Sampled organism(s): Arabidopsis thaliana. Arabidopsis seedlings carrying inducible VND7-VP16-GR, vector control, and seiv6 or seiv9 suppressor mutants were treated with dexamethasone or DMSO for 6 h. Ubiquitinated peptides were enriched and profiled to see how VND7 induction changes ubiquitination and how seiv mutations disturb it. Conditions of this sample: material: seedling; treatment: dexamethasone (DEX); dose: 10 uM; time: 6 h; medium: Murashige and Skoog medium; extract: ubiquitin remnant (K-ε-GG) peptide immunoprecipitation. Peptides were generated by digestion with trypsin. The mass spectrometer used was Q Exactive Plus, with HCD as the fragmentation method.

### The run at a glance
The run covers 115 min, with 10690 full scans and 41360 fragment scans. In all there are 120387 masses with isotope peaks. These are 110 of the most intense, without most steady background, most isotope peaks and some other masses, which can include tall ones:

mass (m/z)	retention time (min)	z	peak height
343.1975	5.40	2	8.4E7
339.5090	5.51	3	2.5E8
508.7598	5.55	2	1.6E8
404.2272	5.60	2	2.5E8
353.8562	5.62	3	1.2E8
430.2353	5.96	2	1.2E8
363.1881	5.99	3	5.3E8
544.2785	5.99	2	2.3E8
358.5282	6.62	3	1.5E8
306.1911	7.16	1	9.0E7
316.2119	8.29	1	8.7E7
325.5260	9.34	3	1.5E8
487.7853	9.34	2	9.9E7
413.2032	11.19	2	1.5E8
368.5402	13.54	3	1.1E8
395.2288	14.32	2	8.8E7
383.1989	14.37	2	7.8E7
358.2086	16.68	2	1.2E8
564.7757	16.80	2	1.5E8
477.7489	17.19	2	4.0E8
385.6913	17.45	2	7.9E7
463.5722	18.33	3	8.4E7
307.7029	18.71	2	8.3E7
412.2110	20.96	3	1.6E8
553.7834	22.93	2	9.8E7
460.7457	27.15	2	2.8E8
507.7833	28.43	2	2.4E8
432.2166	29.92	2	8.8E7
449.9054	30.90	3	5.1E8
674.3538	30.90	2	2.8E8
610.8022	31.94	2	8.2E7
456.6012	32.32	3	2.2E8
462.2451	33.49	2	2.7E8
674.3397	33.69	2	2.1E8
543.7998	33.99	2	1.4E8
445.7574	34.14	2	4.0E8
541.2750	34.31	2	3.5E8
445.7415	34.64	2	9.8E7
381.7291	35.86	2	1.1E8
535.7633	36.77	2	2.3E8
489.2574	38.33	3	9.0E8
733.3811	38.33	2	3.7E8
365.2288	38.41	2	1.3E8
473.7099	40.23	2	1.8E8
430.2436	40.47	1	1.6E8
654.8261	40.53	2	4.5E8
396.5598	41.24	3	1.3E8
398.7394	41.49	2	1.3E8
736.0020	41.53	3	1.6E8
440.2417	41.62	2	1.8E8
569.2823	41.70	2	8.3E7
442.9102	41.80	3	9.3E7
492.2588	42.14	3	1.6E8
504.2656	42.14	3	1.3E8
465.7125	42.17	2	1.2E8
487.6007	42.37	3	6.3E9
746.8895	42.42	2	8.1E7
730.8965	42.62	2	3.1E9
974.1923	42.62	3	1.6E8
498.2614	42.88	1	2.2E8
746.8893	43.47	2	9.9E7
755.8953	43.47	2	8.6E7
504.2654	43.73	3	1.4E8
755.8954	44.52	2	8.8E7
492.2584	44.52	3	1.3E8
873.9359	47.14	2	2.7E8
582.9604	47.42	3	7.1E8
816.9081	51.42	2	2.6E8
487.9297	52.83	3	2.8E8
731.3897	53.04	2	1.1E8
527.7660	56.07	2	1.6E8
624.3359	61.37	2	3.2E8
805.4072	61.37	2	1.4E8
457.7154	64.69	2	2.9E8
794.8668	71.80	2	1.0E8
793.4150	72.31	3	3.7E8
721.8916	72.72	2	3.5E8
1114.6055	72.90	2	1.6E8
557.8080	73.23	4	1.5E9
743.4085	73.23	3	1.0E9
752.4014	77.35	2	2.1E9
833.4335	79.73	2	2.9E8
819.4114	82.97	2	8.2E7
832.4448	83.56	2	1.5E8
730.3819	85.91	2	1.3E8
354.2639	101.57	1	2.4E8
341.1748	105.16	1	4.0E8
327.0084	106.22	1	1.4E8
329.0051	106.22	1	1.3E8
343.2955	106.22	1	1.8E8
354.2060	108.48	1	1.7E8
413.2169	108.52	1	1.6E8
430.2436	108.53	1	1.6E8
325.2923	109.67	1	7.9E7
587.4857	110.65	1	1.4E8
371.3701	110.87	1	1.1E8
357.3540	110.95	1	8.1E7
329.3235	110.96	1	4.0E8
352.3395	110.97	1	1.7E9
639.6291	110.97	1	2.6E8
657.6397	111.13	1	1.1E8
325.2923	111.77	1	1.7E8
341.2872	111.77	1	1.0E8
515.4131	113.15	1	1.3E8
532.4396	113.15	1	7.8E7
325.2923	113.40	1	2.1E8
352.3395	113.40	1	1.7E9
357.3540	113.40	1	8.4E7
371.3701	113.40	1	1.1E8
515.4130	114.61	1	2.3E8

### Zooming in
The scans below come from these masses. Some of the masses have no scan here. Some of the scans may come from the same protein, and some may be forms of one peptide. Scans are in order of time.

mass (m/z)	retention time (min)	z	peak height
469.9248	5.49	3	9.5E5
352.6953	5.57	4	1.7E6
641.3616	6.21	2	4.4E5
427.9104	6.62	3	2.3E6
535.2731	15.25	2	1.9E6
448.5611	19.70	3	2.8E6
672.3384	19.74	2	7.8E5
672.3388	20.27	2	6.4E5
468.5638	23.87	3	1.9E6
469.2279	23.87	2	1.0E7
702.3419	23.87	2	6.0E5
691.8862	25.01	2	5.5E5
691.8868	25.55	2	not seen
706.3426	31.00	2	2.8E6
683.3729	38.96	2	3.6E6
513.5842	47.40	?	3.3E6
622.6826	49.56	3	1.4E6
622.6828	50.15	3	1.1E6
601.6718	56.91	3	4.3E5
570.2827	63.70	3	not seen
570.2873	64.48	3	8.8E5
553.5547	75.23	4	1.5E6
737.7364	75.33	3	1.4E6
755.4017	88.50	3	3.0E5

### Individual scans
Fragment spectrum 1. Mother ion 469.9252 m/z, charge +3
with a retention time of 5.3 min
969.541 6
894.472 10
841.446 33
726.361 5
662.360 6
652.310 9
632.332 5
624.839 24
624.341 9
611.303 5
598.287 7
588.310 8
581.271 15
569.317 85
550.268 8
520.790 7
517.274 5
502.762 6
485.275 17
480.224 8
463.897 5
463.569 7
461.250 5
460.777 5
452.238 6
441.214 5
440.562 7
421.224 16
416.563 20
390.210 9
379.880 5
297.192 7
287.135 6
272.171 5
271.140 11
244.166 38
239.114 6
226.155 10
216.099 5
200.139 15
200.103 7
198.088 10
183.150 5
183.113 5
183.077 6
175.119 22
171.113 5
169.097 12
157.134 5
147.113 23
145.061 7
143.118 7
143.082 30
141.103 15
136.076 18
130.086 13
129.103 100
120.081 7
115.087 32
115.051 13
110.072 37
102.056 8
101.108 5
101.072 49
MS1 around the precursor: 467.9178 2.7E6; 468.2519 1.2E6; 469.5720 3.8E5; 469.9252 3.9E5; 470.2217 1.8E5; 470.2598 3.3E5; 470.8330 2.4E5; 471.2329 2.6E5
Likeliest peptide: AAQPAKPK[+114.0429]EEPK
Match confidence: 0.99
Protein: Probable elongation factor 1-gamma 1 (At1g09640, O04487)
Peak assignments: 101.07 -> Q immonium; 101.11 -> K immonium; 102.06 -> E immonium; 115.09 -> a2; 129.10 -> y1-H2O; 130.09 -> y1-NH3; 143.08 -> b2; 147.11 -> y1; 226.16 -> y2-H2O; 244.17 -> y2; 271.14 -> b3; 297.19 -> internal PAK; 379.88 -> y9^3+; 421.22 -> y6^2+; 485.28 -> y7^2+; 520.79 -> y8^2+; 569.32 -> y9^2+; 598.29 -> internal PK[+114.0429]EE; 624.34 -> y10-H2O^2+; 624.84 -> y10-NH3^2+; 841.45 -> y6; 969.54 -> y7

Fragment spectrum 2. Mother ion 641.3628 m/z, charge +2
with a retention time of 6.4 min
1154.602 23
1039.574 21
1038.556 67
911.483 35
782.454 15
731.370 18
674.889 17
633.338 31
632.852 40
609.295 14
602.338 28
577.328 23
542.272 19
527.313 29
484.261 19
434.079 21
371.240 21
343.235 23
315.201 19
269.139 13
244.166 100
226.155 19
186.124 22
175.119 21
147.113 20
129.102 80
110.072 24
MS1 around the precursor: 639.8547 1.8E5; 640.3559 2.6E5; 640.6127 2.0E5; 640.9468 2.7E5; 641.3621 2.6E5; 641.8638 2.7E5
Likeliest peptide: K[+114.0429]KEAPVAEAPK
Match confidence: 0.95
Protein: Probable elongation factor 1-gamma 1 (At1g09640, O04487)
Peak assignments: 129.10 -> y1-H2O; 147.11 -> y1; 226.16 -> y2-H2O; 244.17 -> y2; 315.20 -> y3; 371.24 -> b2; 484.26 -> b8^2+; 632.85 -> p-NH3^2+; 911.48 -> y9; 1038.56 -> b9; 1039.57 -> y10

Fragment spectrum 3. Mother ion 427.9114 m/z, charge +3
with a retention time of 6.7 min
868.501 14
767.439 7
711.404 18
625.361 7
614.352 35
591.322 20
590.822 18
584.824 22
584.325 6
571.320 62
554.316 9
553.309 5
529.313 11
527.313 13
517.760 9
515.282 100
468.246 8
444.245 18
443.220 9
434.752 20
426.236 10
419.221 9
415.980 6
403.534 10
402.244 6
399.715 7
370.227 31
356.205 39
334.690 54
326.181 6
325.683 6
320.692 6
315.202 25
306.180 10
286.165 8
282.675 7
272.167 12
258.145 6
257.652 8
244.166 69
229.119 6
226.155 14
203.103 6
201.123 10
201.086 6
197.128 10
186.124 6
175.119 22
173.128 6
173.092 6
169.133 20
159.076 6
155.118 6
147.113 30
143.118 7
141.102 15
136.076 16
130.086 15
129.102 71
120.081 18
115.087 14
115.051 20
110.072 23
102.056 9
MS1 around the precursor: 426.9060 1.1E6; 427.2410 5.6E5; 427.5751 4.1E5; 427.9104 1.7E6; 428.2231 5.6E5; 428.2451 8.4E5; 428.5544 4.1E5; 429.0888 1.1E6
Same neutral mass as scan 2, in a different charge state and at about the same time. Shared peaks include scan 2's y1, y2 and y3.
Likeliest peptide: K[+114.0429]KEAPVAEAPK
Match confidence: 0.50
Other contenders: KK[+114.0429]EAPVAEAPK (prob. 0.45)
Positional isomers that this scan does not fully resolve.
Protein: Probable elongation factor 1-gamma 1 (At1g09640, O04487)
Peak assignments for the leading candidate: 102.06 -> E immonium; 129.10 -> y1-H2O; 130.09 -> y1-NH3; 147.11 -> y1; 169.13 -> internal PV-CO; 173.09 -> internal EA-CO; 186.12 -> b2^2+; 197.13 -> internal PV; 201.09 -> internal EA; 226.16 -> y2-H2O; 244.17 -> y2; 258.15 -> y5^2+; 286.17 -> b4^2+; 315.20 -> y3; 325.68 -> b5-H2O^2+; 334.69 -> b5^2+; 356.21 -> y7^2+; 426.24 -> y4-H2O; 444.25 -> y4; 468.25 -> internal PVAEA; 515.28 -> y5; 553.31 -> b4-H2O; 571.32 -> b4; 614.35 -> y6; 711.40 -> y7; 767.44 -> b6

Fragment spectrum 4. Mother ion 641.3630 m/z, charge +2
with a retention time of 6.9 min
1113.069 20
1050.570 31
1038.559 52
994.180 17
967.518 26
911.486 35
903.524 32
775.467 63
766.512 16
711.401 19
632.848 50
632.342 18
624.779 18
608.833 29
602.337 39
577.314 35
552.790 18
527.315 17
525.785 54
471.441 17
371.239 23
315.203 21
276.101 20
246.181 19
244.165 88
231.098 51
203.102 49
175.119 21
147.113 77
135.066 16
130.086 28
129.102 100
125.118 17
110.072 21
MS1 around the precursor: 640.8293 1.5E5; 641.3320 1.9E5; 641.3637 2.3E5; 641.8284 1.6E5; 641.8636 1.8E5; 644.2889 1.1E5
Same precursor as scan 2. A modification may sit on another residue here, which would move the fragments between the two sites. Shared peaks include scan 2's b2, b9, y1, y2, y3 and y9.
Likeliest peptide: KK[+114.0429]EAPVAEAPK
Match confidence: 0.75
Other contenders: K[+114.0429]KEAPVAEAPK (prob. 0.25)
Positional isomers that this scan does not fully resolve.
Protein: Probable elongation factor 1-gamma 1 (At1g09640, O04487)
Peak assignments for the leading candidate: 129.10 -> y1-H2O; 130.09 -> y1-NH3; 147.11 -> y1; 244.17 -> y2; 315.20 -> y3; 371.24 -> b2; 577.31 -> y10^2+; 632.85 -> p-NH3^2+; 711.40 -> y7; 911.49 -> y9; 967.52 -> b8; 1038.56 -> b9

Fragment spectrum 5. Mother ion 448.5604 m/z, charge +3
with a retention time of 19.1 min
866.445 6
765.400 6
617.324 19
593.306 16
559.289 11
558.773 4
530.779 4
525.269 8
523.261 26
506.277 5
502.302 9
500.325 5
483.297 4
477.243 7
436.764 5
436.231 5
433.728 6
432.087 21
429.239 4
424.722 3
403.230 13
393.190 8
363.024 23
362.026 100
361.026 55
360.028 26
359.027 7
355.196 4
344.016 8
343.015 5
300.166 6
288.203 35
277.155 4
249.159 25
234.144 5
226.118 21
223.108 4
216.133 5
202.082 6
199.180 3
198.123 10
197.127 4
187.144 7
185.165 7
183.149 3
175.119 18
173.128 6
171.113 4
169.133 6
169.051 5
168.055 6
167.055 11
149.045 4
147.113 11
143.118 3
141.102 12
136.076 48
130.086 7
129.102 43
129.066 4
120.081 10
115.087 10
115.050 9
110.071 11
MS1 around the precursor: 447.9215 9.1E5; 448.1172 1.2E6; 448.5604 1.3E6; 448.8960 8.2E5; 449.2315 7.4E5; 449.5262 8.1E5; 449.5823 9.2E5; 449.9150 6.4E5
Likeliest peptide: LYSNTK[+114.0429]SNFR
Match confidence: 0.99
Protein: Probable elongation factor 1-gamma 1 (At1g09640, O04487) (or a close relative)
Peak assignments: 120.08 -> F immonium; 136.08 -> Y immonium; 175.12 -> y1; 249.16 -> a2; 277.16 -> b2; 424.72 -> y6-H2O^2+; 433.73 -> y6^2+; 436.23 -> y3; 523.26 -> y4; 765.40 -> y5; 866.45 -> y6

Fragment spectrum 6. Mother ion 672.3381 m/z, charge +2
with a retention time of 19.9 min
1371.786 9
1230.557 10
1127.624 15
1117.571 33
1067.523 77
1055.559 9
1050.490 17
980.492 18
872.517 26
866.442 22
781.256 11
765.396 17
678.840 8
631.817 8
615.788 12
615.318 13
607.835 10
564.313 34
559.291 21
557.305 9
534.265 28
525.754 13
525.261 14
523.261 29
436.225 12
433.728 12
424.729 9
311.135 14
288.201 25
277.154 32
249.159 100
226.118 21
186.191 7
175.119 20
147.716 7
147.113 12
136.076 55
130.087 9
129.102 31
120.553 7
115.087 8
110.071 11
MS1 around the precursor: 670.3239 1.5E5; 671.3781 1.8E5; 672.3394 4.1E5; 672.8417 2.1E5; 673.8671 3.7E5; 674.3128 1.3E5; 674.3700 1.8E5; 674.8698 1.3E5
Same neutral mass as scan 5, at another charge. Shared peaks include that scan's b2, y1, y3, y4, y5, y6 and y6^2+.
Likeliest peptide: LYSNTK[+114.0429]SNFR
Match confidence: 0.99
Protein: Probable elongation factor 1-gamma 1 (At1g09640, O04487) (or a close relative)
Peak assignments: 136.08 -> Y immonium; 175.12 -> y1; 249.16 -> a2; 277.15 -> b2; 424.73 -> y6-H2O^2+; 433.73 -> y6^2+; 436.23 -> y3; 523.26 -> y4; 525.26 -> y8-H2O^2+; 525.75 -> y8-NH3^2+; 534.27 -> y8^2+; 615.79 -> y9^2+; 765.40 -> y5; 866.44 -> y6; 980.49 -> y7; 1050.49 -> y8-NH3; 1067.52 -> y8

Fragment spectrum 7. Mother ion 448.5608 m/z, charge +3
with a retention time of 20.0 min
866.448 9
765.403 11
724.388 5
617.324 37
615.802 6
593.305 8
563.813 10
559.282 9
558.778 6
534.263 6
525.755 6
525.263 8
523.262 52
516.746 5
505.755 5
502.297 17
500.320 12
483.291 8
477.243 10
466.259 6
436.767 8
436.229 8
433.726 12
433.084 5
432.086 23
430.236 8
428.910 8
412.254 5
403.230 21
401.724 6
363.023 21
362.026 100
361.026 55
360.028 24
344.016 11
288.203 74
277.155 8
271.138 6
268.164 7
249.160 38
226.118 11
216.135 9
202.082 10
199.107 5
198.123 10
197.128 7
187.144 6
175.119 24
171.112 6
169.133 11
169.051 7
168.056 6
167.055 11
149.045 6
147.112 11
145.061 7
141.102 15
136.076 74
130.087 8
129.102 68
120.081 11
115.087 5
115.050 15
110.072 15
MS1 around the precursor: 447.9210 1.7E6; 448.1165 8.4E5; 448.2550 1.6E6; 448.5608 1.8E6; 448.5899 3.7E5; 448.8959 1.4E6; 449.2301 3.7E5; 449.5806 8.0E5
The same neutral mass as scan 6, at another charge and at about the same time. Shared peaks include that scan's y1, y3, y4, y5, y6, y6^2+, y8^2+ and y9^2+.
Likeliest peptide: LYSNTK[+114.0429]SNFR
Match confidence: 0.99
Protein: Probable elongation factor 1-gamma 1 (At1g09640, O04487) (or a close relative)
Peak assignments: 120.08 -> F immonium; 136.08 -> Y immonium; 175.12 -> y1; 249.16 -> a2; 277.16 -> b2; 433.73 -> y6^2+; 436.23 -> y3; 523.26 -> y4; 525.26 -> y8-H2O^2+; 525.76 -> y8-NH3^2+; 534.26 -> y8^2+; 615.80 -> y9^2+; 765.40 -> y5; 866.45 -> y6

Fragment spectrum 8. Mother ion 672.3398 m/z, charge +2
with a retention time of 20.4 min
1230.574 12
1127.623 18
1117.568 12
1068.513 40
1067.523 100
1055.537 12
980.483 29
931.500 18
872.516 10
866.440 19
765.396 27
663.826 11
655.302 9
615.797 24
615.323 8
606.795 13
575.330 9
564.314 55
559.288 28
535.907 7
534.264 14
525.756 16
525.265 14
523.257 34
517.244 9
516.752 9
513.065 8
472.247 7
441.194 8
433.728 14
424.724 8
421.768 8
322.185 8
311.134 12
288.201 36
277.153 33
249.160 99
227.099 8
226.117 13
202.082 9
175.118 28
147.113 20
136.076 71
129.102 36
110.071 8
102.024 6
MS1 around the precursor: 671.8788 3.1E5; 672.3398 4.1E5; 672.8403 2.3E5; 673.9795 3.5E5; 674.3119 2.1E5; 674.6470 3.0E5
The same precursor as scan 6. The peaks in common include scan 6's y4, y5, y6, y6^2+, y7, y8, y8^2+ and y9^2+.
Likeliest peptide: LYSNTK[+114.0429]SNFR
Match confidence: 0.99
Protein: Probable elongation factor 1-gamma 1 (At1g09640, O04487) (or a close relative)
Peak assignments: 136.08 -> Y immonium; 175.12 -> y1; 202.08 -> internal SN; 249.16 -> a2; 277.15 -> b2; 322.19 -> y2; 424.72 -> y6-H2O^2+; 433.73 -> y6^2+; 523.26 -> y4; 525.27 -> y8-H2O^2+; 525.76 -> y8-NH3^2+; 534.26 -> y8^2+; 606.80 -> y9-H2O^2+; 615.80 -> y9^2+; 663.83 -> p-NH3^2+; 765.40 -> y5; 866.44 -> y6; 980.48 -> y7; 1067.52 -> y8; 1230.57 -> y9

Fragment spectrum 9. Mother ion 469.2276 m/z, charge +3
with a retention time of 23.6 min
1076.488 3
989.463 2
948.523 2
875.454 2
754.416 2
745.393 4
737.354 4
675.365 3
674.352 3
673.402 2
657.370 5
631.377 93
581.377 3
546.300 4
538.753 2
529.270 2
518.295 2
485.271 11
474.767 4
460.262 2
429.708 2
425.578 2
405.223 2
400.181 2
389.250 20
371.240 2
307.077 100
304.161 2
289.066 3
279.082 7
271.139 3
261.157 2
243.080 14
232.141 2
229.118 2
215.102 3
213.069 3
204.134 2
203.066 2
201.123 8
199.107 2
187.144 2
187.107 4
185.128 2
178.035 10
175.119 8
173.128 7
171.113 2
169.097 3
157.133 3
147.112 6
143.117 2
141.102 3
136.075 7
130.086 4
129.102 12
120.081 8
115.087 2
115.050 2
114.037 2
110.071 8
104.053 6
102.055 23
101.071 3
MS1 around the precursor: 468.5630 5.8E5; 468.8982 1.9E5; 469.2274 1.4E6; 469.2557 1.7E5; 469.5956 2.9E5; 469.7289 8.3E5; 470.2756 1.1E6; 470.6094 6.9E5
Likeliest peptide: VDISDEAQK[+114.0429]ER picked at isotope +2
Match confidence: 0.90
Protein: Probable elongation factor 1-gamma 1 (At1g09640, O04487) (or a close relative)
Peak assignments: 101.07 -> Q immonium; 102.06 -> E immonium; 175.12 -> y1; 187.11 -> a2; 215.10 -> b2; 304.16 -> y2; 529.27 -> y3-NH3; 538.75 -> y8^2+; 546.30 -> y3; 674.35 -> y4; 745.39 -> y5; 989.46 -> y7; 1076.49 -> y8

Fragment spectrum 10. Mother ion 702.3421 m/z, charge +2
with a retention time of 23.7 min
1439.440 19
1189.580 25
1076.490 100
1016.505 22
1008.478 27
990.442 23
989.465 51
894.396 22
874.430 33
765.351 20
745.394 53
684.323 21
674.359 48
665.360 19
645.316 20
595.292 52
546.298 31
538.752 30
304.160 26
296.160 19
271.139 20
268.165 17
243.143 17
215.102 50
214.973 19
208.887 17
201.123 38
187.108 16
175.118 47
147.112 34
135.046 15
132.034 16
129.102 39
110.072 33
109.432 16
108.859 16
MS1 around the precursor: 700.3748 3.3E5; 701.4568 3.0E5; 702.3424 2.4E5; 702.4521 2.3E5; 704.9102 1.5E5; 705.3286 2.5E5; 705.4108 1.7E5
Likeliest peptide: VDISDEAQK[+114.0429]ER
Match confidence: 0.99
Protein: Probable elongation factor 1-gamma 1 (At1g09640, O04487) (or a close relative)
Peak assignments: 175.12 -> y1; 187.11 -> a2; 201.12 -> internal IS; 215.10 -> b2; 304.16 -> y2; 538.75 -> y8^2+; 546.30 -> y3; 595.29 -> y9^2+; 674.36 -> y4; 745.39 -> y5; 874.43 -> y6; 989.47 -> y7; 1076.49 -> y8; 1189.58 -> y9

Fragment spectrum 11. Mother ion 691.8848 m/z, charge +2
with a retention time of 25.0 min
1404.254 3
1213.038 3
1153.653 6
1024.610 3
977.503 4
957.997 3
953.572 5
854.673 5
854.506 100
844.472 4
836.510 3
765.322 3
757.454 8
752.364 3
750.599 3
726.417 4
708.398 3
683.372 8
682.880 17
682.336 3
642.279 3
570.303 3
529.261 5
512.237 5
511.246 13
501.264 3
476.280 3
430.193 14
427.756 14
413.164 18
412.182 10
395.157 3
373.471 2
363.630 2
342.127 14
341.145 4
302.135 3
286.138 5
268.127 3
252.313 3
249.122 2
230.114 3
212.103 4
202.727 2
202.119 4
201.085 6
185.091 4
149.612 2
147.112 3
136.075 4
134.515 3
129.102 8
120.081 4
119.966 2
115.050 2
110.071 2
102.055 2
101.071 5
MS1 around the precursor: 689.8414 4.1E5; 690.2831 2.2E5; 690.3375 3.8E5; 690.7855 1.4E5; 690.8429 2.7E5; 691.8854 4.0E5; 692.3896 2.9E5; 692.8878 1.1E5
Likeliest peptide: QTEAVPPIASK[+114.0429]K
Match confidence: 0.99
Protein: Probable elongation factor 1-gamma 1 (At1g09640, O04487)
Peak assignments: 101.07 -> a1; 102.06 -> E immonium; 129.10 -> y1-H2O; 147.11 -> y1; 201.09 -> internal EA; 202.12 -> a2; 212.10 -> b2-H2O; 230.11 -> b2; 302.14 -> internal TEA; 341.15 -> b3-H2O; 342.13 -> b3-NH3; 412.18 -> b4-H2O; 413.16 -> b4-NH3; 427.76 -> y7^2+; 430.19 -> b4; 476.28 -> y3; 501.26 -> a5; 511.25 -> b5-H2O; 512.24 -> b5-NH3; 529.26 -> b5; 682.88 -> p-H2O^2+; 683.37 -> p-NH3^2+; 708.40 -> internal PPIASK[+114.0429]; 757.45 -> y6; 854.51 -> y7; 953.57 -> y8; 1024.61 -> y9; 1153.65 -> y10

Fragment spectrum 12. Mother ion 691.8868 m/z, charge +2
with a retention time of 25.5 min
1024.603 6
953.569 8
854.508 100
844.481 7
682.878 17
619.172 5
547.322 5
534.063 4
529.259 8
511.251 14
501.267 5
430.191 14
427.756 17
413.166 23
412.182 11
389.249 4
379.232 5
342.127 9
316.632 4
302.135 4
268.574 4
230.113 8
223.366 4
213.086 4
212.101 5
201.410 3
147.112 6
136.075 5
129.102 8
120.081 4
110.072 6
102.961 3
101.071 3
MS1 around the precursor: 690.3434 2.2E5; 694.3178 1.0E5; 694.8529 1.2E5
The same precursor as scan 11. Recurring here: that scan's b2, b4, b5, y1, y7, y7^2+, y8 and y9.
Likeliest peptide: QTEAVPPIASK[+114.0429]K
Match confidence: 0.99
Protein: Probable elongation factor 1-gamma 1 (At1g09640, O04487)
Peak assignments: 101.07 -> a1; 129.10 -> y1-H2O; 147.11 -> y1; 212.10 -> b2-H2O; 213.09 -> b2-NH3; 230.11 -> b2; 302.14 -> internal TEA; 342.13 -> b3-NH3; 379.23 -> y6^2+; 389.25 -> y2; 412.18 -> b4-H2O; 413.17 -> b4-NH3; 427.76 -> y7^2+; 430.19 -> b4; 501.27 -> a5; 511.25 -> b5-H2O; 529.26 -> b5; 547.32 -> y4; 682.88 -> p-H2O^2+; 854.51 -> y7; 953.57 -> y8; 1024.60 -> y9

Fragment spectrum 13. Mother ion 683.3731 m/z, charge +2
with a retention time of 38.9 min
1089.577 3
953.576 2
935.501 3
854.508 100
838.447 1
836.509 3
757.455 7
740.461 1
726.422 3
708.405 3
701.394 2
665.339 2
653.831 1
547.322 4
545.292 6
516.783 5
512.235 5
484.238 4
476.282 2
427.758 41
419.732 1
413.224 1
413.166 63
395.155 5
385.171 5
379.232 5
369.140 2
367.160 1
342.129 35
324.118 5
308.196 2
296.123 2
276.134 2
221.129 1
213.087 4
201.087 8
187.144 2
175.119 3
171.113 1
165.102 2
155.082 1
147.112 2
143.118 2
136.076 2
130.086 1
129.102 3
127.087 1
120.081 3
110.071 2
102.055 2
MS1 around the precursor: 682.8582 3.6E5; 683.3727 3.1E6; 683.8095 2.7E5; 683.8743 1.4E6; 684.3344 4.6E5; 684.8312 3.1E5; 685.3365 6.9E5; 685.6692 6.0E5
Against scan 11, the neutral mass is about 17.02 Da lighter. The peaks in common include that scan's y1, y3, y6, y7, y7^2+ and y8. Moved by the same mass: that scan's b2 to 213.09, b4 to 413.17, b5 to 512.24.
Likeliest peptide: [-17.0265]-QTEAVPPIASK[+114.0429]K
Match confidence: 0.99
Protein: Probable elongation factor 1-gamma 1 (At1g09640, O04487)
Peak assignments: 102.06 -> E immonium; 129.10 -> y1-H2O; 130.09 -> y1-NH3; 143.12 -> internal AV-CO; 147.11 -> y1; 171.11 -> internal AV; 201.09 -> internal EA; 213.09 -> b2; 308.20 -> internal PPI; 324.12 -> b3-H2O; 342.13 -> b3; 379.23 -> y6^2+; 385.17 -> a4; 395.16 -> b4-H2O; 413.17 -> b4; 427.76 -> y7^2+; 476.28 -> y3; 484.24 -> a5; 512.24 -> b5; 547.32 -> y4; 708.41 -> internal PPIASK[+114.0429]; 757.46 -> y6; 854.51 -> y7; 953.58 -> y8

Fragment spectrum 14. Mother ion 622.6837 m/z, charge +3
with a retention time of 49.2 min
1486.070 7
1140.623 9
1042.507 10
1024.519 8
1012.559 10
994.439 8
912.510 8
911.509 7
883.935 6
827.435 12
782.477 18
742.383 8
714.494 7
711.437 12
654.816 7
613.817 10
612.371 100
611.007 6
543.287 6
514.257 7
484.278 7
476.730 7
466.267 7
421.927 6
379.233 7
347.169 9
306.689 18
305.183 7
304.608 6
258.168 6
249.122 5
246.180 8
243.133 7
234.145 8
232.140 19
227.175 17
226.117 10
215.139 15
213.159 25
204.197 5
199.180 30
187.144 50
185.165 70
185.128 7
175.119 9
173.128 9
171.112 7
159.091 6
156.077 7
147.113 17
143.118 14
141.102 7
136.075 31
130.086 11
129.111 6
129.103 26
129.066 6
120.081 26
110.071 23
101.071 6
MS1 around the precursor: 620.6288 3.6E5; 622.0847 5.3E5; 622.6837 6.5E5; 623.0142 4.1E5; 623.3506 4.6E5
Likeliest peptide: VLGDVK[+114.0429]QTEAVPPIASK
Match confidence: 0.99
Protein: Probable elongation factor 1-gamma 1 (At1g09640, O04487)
Peak assignments: 101.07 -> Q immonium; 129.10 -> y1-H2O; 130.09 -> y1-NH3; 143.12 -> internal LG-CO; 147.11 -> y1; 171.11 -> internal LG; 185.13 -> internal IA; 185.17 -> a2; 213.16 -> b2; 234.15 -> y2; 305.18 -> y3; 306.69 -> y6^2+; 379.23 -> internal PPIA; 466.27 -> b5-H2O; 484.28 -> b5; 514.26 -> internal GDVK[+114.0429]; 612.37 -> y6; 711.44 -> y7; 782.48 -> y8; 827.44 -> y15^2+; 911.51 -> y9; 1012.56 -> y10; 1140.62 -> y11

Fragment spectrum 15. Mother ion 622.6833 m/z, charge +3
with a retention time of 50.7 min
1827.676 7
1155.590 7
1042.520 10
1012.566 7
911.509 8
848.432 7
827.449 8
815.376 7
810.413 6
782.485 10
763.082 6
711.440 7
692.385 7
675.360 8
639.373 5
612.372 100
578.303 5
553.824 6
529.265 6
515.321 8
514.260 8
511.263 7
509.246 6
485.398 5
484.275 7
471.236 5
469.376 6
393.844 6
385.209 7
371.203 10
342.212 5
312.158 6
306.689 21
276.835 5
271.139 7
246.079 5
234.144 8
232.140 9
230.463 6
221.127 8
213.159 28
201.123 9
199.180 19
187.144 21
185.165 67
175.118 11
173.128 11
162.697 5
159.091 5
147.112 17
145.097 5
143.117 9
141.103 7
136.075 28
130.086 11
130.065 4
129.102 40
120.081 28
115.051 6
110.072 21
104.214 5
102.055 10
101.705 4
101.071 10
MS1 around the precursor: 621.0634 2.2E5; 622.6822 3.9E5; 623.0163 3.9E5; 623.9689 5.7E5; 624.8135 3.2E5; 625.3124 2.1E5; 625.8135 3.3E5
Same precursor as scan 14, but 2 min later. The peaks in common include that scan's y2, y6, y6^2+, y7, y8, y9, y10 and y15^2+.
Likeliest peptide: VLGDVK[+114.0429]QTEAVPPIASK
Match confidence: 0.99
Protein: Probable elongation factor 1-gamma 1 (At1g09640, O04487)
Peak assignments: 101.07 -> Q immonium; 102.06 -> E immonium; 129.10 -> y1-H2O; 130.09 -> y1-NH3; 147.11 -> y1; 185.17 -> a2; 201.12 -> y4-NH3^2+; 213.16 -> b2; 234.14 -> y2; 306.69 -> y6^2+; 342.21 -> internal VK[+114.0429]; 371.20 -> internal K[+114.0429]Q; 385.21 -> b4; 484.28 -> b5; 514.26 -> internal GDVK[+114.0429]; 515.32 -> y5; 578.30 -> b10^2+; 612.37 -> y6; 711.44 -> y7; 782.49 -> y8; 827.45 -> y15^2+; 911.51 -> y9; 1012.57 -> y10; 1155.59 -> b10

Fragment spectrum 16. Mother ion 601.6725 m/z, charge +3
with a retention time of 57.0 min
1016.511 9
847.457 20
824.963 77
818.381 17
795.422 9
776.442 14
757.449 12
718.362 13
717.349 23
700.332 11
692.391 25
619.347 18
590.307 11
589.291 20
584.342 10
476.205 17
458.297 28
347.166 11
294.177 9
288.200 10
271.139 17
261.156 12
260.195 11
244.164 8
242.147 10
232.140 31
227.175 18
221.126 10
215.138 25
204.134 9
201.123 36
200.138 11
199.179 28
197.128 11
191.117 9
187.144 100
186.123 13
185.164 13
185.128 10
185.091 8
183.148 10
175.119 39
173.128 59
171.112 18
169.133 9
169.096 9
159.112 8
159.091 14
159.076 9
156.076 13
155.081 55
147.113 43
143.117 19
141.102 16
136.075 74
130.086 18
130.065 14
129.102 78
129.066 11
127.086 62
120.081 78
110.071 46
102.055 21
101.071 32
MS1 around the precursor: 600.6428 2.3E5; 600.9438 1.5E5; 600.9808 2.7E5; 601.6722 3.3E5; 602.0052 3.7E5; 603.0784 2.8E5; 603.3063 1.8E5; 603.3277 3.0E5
Likeliest peptide: GPPPAPK[+114.0429]SSIDALPTIK
Match confidence: 0.90
Protein: E3 ubiquitin-protein ligase RZF1 (RZF1, Q94AK4)
Peak assignments: 127.09 -> a2; 129.10 -> y1-H2O; 130.09 -> y1-NH3; 147.11 -> y1; 155.08 -> b2; 260.20 -> y2; 458.30 -> y4; 692.39 -> y12^2+; 757.45 -> y7; 776.44 -> y14^2+; 824.96 -> y15^2+

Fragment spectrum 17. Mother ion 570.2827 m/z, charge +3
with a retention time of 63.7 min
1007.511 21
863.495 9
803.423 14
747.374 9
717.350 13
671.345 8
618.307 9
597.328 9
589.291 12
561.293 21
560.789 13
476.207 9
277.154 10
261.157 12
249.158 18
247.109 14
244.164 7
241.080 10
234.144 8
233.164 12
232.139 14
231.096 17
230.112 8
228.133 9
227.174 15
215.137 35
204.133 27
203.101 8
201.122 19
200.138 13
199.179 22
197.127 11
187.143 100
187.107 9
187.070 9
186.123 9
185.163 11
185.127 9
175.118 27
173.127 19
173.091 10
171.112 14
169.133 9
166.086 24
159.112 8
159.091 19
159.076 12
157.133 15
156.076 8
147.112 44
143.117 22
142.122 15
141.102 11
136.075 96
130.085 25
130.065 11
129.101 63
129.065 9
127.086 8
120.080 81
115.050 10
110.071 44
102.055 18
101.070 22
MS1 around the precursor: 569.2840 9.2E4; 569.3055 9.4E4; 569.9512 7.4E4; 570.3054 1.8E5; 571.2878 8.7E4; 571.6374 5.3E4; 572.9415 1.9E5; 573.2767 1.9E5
Likeliest peptide: LTEEDLGFK[+114.0429]DLEGK picked at isotope +1
Match confidence: 0.90
Protein: Patellin-6 (PATL6, Q9SCU1)
Peak assignments: 102.06 -> E immonium; 120.08 -> F immonium; 129.10 -> y1-H2O; 130.09 -> y1-NH3; 147.11 -> y1; 186.12 -> y2-H2O; 187.11 -> y2-NH3; 187.14 -> a2; 197.13 -> b2-H2O; 204.13 -> y2; 215.14 -> b2; 561.29 -> y5; 618.31 -> y10^2+; 803.42 -> y6; 1007.51 -> y8

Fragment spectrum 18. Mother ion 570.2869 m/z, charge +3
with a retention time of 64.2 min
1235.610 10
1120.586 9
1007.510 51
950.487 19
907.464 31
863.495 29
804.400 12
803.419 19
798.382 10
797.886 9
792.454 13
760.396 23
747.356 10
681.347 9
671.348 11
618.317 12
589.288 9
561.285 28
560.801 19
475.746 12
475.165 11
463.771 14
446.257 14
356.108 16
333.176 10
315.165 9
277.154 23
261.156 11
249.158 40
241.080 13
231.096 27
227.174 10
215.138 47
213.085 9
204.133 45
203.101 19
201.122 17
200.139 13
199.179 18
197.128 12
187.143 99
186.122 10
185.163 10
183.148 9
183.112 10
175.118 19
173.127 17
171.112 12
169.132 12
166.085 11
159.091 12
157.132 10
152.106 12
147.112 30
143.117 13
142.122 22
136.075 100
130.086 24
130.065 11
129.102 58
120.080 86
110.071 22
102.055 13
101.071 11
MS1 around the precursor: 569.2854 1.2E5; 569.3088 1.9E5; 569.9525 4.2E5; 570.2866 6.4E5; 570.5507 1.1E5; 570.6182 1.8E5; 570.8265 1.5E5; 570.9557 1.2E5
Likeliest peptide: LTEEDLGFK[+114.0429]DLEGK picked at isotope +1
Match confidence: 0.99
Protein: Patellin-6 (PATL6, Q9SCU1)
Peak assignments: 102.06 -> E immonium; 120.08 -> F immonium; 129.10 -> y1-H2O; 130.09 -> y1-NH3; 143.12 -> internal LG-CO; 147.11 -> y1; 171.11 -> internal LG; 186.12 -> y2-H2O; 187.14 -> a2; 197.13 -> b2-H2O; 203.10 -> internal TE-CO; 204.13 -> y2; 213.09 -> internal TE-H2O; 215.14 -> b2; 231.10 -> internal TE; 315.17 -> y3-H2O; 333.18 -> y3; 446.26 -> y4; 475.17 -> internal TEED; 475.75 -> y7^2+; 560.80 -> y9^2+; 561.29 -> y5; 618.32 -> y10^2+; 747.36 -> y12^2+; 797.89 -> y13^2+; 798.38 -> y13^2+ iso1; 803.42 -> y6; 950.49 -> y7; 1007.51 -> y8; 1120.59 -> y9; 1235.61 -> y10

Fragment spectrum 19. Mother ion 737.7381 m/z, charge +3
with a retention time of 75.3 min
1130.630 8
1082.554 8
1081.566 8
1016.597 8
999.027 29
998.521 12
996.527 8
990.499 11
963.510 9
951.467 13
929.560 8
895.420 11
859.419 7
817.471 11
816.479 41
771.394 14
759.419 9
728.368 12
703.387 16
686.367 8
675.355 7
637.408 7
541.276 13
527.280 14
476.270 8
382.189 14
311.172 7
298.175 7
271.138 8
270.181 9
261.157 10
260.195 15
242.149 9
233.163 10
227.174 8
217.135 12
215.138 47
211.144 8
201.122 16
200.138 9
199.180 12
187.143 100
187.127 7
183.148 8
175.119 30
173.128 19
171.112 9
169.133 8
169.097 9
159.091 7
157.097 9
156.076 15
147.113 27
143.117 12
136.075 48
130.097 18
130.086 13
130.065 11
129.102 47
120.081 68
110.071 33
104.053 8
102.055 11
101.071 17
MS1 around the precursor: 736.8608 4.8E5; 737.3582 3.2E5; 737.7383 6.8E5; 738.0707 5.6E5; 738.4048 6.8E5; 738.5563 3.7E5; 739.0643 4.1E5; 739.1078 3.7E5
Likeliest peptide: MLHFK[+114.0429]PGGVNSIIQVTDLK
Match confidence: 0.99
Protein: Patellin-6 (PATL6, Q9SCU1)
Peak assignments: 101.07 -> Q immonium; 104.05 -> M immonium; 110.07 -> H immonium; 120.08 -> F immonium; 129.10 -> y1-H2O; 130.09 -> y1-NH3; 147.11 -> y1; 217.14 -> a2; 260.20 -> y2; 271.14 -> internal GVN; 311.17 -> internal PGGV; 382.19 -> b3; 476.27 -> y4; 541.28 -> b9^2+; 686.37 -> y6-NH3; 703.39 -> y6; 771.39 -> b5; 816.48 -> y7; 929.56 -> y8; 1016.60 -> y9; 1081.57 -> b9; 1130.63 -> y10

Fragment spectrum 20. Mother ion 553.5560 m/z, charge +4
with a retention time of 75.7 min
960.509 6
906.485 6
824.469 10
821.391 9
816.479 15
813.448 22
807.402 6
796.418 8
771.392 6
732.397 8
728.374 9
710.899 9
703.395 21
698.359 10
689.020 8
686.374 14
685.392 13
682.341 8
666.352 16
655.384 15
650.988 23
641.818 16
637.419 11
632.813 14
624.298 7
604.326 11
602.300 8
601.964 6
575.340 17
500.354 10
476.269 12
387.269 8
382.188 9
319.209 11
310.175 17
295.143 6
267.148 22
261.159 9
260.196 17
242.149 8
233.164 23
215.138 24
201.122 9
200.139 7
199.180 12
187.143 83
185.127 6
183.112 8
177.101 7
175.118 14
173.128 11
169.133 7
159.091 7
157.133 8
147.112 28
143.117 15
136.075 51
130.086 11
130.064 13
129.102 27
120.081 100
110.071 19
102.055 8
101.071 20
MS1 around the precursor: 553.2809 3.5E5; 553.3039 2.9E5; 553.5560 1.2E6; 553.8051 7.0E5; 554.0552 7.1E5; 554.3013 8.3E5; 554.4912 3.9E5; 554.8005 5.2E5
The same neutral mass as scan 19, at another charge and at about the same time. Shared peaks include scan 19's b3, b5, y1, y2, y4, y6 and y7.
Likeliest peptide: MLHFK[+114.0429]PGGVNSIIQVTDLK
Match confidence: 0.99
Protein: Patellin-6 (PATL6, Q9SCU1)
Peak assignments: 101.07 -> Q immonium; 110.07 -> H immonium; 120.08 -> F immonium; 129.10 -> y1-H2O; 130.09 -> y1-NH3; 147.11 -> y1; 260.20 -> y2; 382.19 -> b3; 476.27 -> y4; 575.34 -> y5; 632.81 -> b11-H2O^2+; 641.82 -> b11^2+; 686.37 -> y6-NH3; 698.36 -> b12^2+; 703.40 -> y6; 771.39 -> b5; 816.48 -> y7

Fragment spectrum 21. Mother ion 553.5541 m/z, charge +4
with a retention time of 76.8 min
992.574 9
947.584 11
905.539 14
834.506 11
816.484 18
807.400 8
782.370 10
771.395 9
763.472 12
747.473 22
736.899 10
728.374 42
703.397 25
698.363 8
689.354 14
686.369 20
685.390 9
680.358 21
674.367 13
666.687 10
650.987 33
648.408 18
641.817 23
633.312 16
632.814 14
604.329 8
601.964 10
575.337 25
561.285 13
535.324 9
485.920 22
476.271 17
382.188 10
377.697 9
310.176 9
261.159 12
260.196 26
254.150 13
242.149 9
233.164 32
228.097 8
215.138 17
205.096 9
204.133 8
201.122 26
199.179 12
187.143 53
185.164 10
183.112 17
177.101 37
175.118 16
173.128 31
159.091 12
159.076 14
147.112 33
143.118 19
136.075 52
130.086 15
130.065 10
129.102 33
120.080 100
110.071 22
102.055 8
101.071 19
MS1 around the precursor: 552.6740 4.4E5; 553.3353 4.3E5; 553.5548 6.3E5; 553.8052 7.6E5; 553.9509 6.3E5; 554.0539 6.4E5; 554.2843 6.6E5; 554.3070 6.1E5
Same neutral mass as scan 19, at another charge. Shared peaks include scan 19's b3, b5, y1, y2, y4, y6 and y7.
Likeliest peptide: MLHFK[+114.0429]PGGVNSIIQVTDLK
Match confidence: 0.99
Protein: Patellin-6 (PATL6, Q9SCU1)
Peak assignments: 101.07 -> Q immonium; 110.07 -> H immonium; 120.08 -> F immonium; 129.10 -> y1-H2O; 130.09 -> y1-NH3; 147.11 -> y1; 260.20 -> y2; 382.19 -> b3; 476.27 -> y4; 575.34 -> y5; 632.81 -> b11-H2O^2+; 633.31 -> b11-NH3^2+; 641.82 -> b11^2+; 685.39 -> y6-H2O; 686.37 -> y6-NH3; 689.35 -> b12-H2O^2+; 698.36 -> b12^2+; 703.40 -> y6; 771.40 -> b5; 816.48 -> y7

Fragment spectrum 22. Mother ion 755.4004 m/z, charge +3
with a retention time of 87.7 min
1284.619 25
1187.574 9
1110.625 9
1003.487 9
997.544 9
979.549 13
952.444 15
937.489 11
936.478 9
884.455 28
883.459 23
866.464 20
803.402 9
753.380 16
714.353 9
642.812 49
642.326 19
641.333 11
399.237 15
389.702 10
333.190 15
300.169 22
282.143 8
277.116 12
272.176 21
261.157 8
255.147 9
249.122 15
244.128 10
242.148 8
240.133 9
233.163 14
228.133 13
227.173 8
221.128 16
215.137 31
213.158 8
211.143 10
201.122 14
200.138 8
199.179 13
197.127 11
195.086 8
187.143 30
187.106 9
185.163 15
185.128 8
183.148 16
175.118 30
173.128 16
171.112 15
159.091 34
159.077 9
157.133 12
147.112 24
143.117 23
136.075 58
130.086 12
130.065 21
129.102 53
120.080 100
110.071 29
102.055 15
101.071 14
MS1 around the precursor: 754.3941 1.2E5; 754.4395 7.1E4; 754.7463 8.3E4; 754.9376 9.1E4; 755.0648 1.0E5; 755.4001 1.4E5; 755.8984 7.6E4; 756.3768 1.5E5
Likeliest peptide: AK[+114.0429]NPLDLLPPSPMVLDDWK picked at isotope +1
Match confidence: 0.90
Protein: Probable elongation factor 1-gamma 1 (At1g09640, O04487) (or a close relative)
Peak assignments: 129.10 -> y1-H2O; 130.09 -> y1-NH3; 147.11 -> y1; 159.09 -> W immonium; 333.19 -> y2; 642.81 -> y11^2+; 753.38 -> b6; 866.46 -> b7; 979.55 -> b8; 1003.49 -> y8; 1187.57 -> y10; 1284.62 -> y11

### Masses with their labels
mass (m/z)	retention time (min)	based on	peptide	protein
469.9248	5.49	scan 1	AAQPAKPK[+114.0429]EEPK	At1g09640
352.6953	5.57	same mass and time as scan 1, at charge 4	AAQPAKPK[+114.0429]EEPK	At1g09640
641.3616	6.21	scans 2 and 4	K[+114.0429]KEAPVAEAPK	At1g09640
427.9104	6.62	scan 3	K[+114.0429]KEAPVAEAPK (site uncertain)	At1g09640
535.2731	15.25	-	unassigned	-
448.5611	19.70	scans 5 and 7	LYSNTK[+114.0429]SNFR	At1g09640 (or a close relative)
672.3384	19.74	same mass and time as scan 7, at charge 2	LYSNTK[+114.0429]SNFR	At1g09640 (or a close relative)
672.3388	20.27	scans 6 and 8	LYSNTK[+114.0429]SNFR	At1g09640 (or a close relative)
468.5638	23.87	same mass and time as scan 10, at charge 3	VDISDEAQK[+114.0429]ER	At1g09640 (or a close relative)
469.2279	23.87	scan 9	VDISDEAQK[+114.0429]ER picked at isotope +2	At1g09640 (or a close relative)
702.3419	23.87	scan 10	VDISDEAQK[+114.0429]ER	At1g09640 (or a close relative)
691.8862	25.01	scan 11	QTEAVPPIASK[+114.0429]K	At1g09640
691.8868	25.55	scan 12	QTEAVPPIASK[+114.0429]K	At1g09640
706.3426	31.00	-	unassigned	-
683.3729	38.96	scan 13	[-17.0265]-QTEAVPPIASK[+114.0429]K	At1g09640
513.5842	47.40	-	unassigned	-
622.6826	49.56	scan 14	VLGDVK[+114.0429]QTEAVPPIASK	At1g09640
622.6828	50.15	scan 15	VLGDVK[+114.0429]QTEAVPPIASK	At1g09640
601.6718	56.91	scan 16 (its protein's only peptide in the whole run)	GPPPAPK[+114.0429]SSIDALPTIK	RZF1 (rests on one peptide)
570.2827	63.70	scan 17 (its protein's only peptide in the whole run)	LTEEDLGFK[+114.0429]DLEGK picked at isotope +1	PATL6 (rests on one peptide)
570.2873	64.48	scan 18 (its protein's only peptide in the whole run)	LTEEDLGFK[+114.0429]DLEGK picked at isotope +1	PATL6 (rests on one peptide)
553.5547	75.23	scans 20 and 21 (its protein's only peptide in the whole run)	MLHFK[+114.0429]PGGVNSIIQVTDLK	PATL6 (rests on one peptide)
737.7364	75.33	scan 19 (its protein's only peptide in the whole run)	MLHFK[+114.0429]PGGVNSIIQVTDLK	PATL6 (rests on one peptide)
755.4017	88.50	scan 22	AK[+114.0429]NPLDLLPPSPMVLDDWK picked at isotope +1	At1g09640 (or a close relative)

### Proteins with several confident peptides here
- Scans 1, 2, 3, 4, 5, 6, 7, 8, 9, 10, 11, 12, 13, 14, 15 and 22: 7 peptides of Probable elongation factor 1-gamma 1 (At1g09640, O04487). These scans cover residues 202-242, 254-272, 274-283 and 381-391 of its 414 residues. 3 of the peptides could also come from a close relative.
- Scans 17, 18, 19, 20 and 21: 2 peptides of Patellin-6 (PATL6, Q9SCU1). These scans cover residues 118-131 and 186-204 of its 409 residues.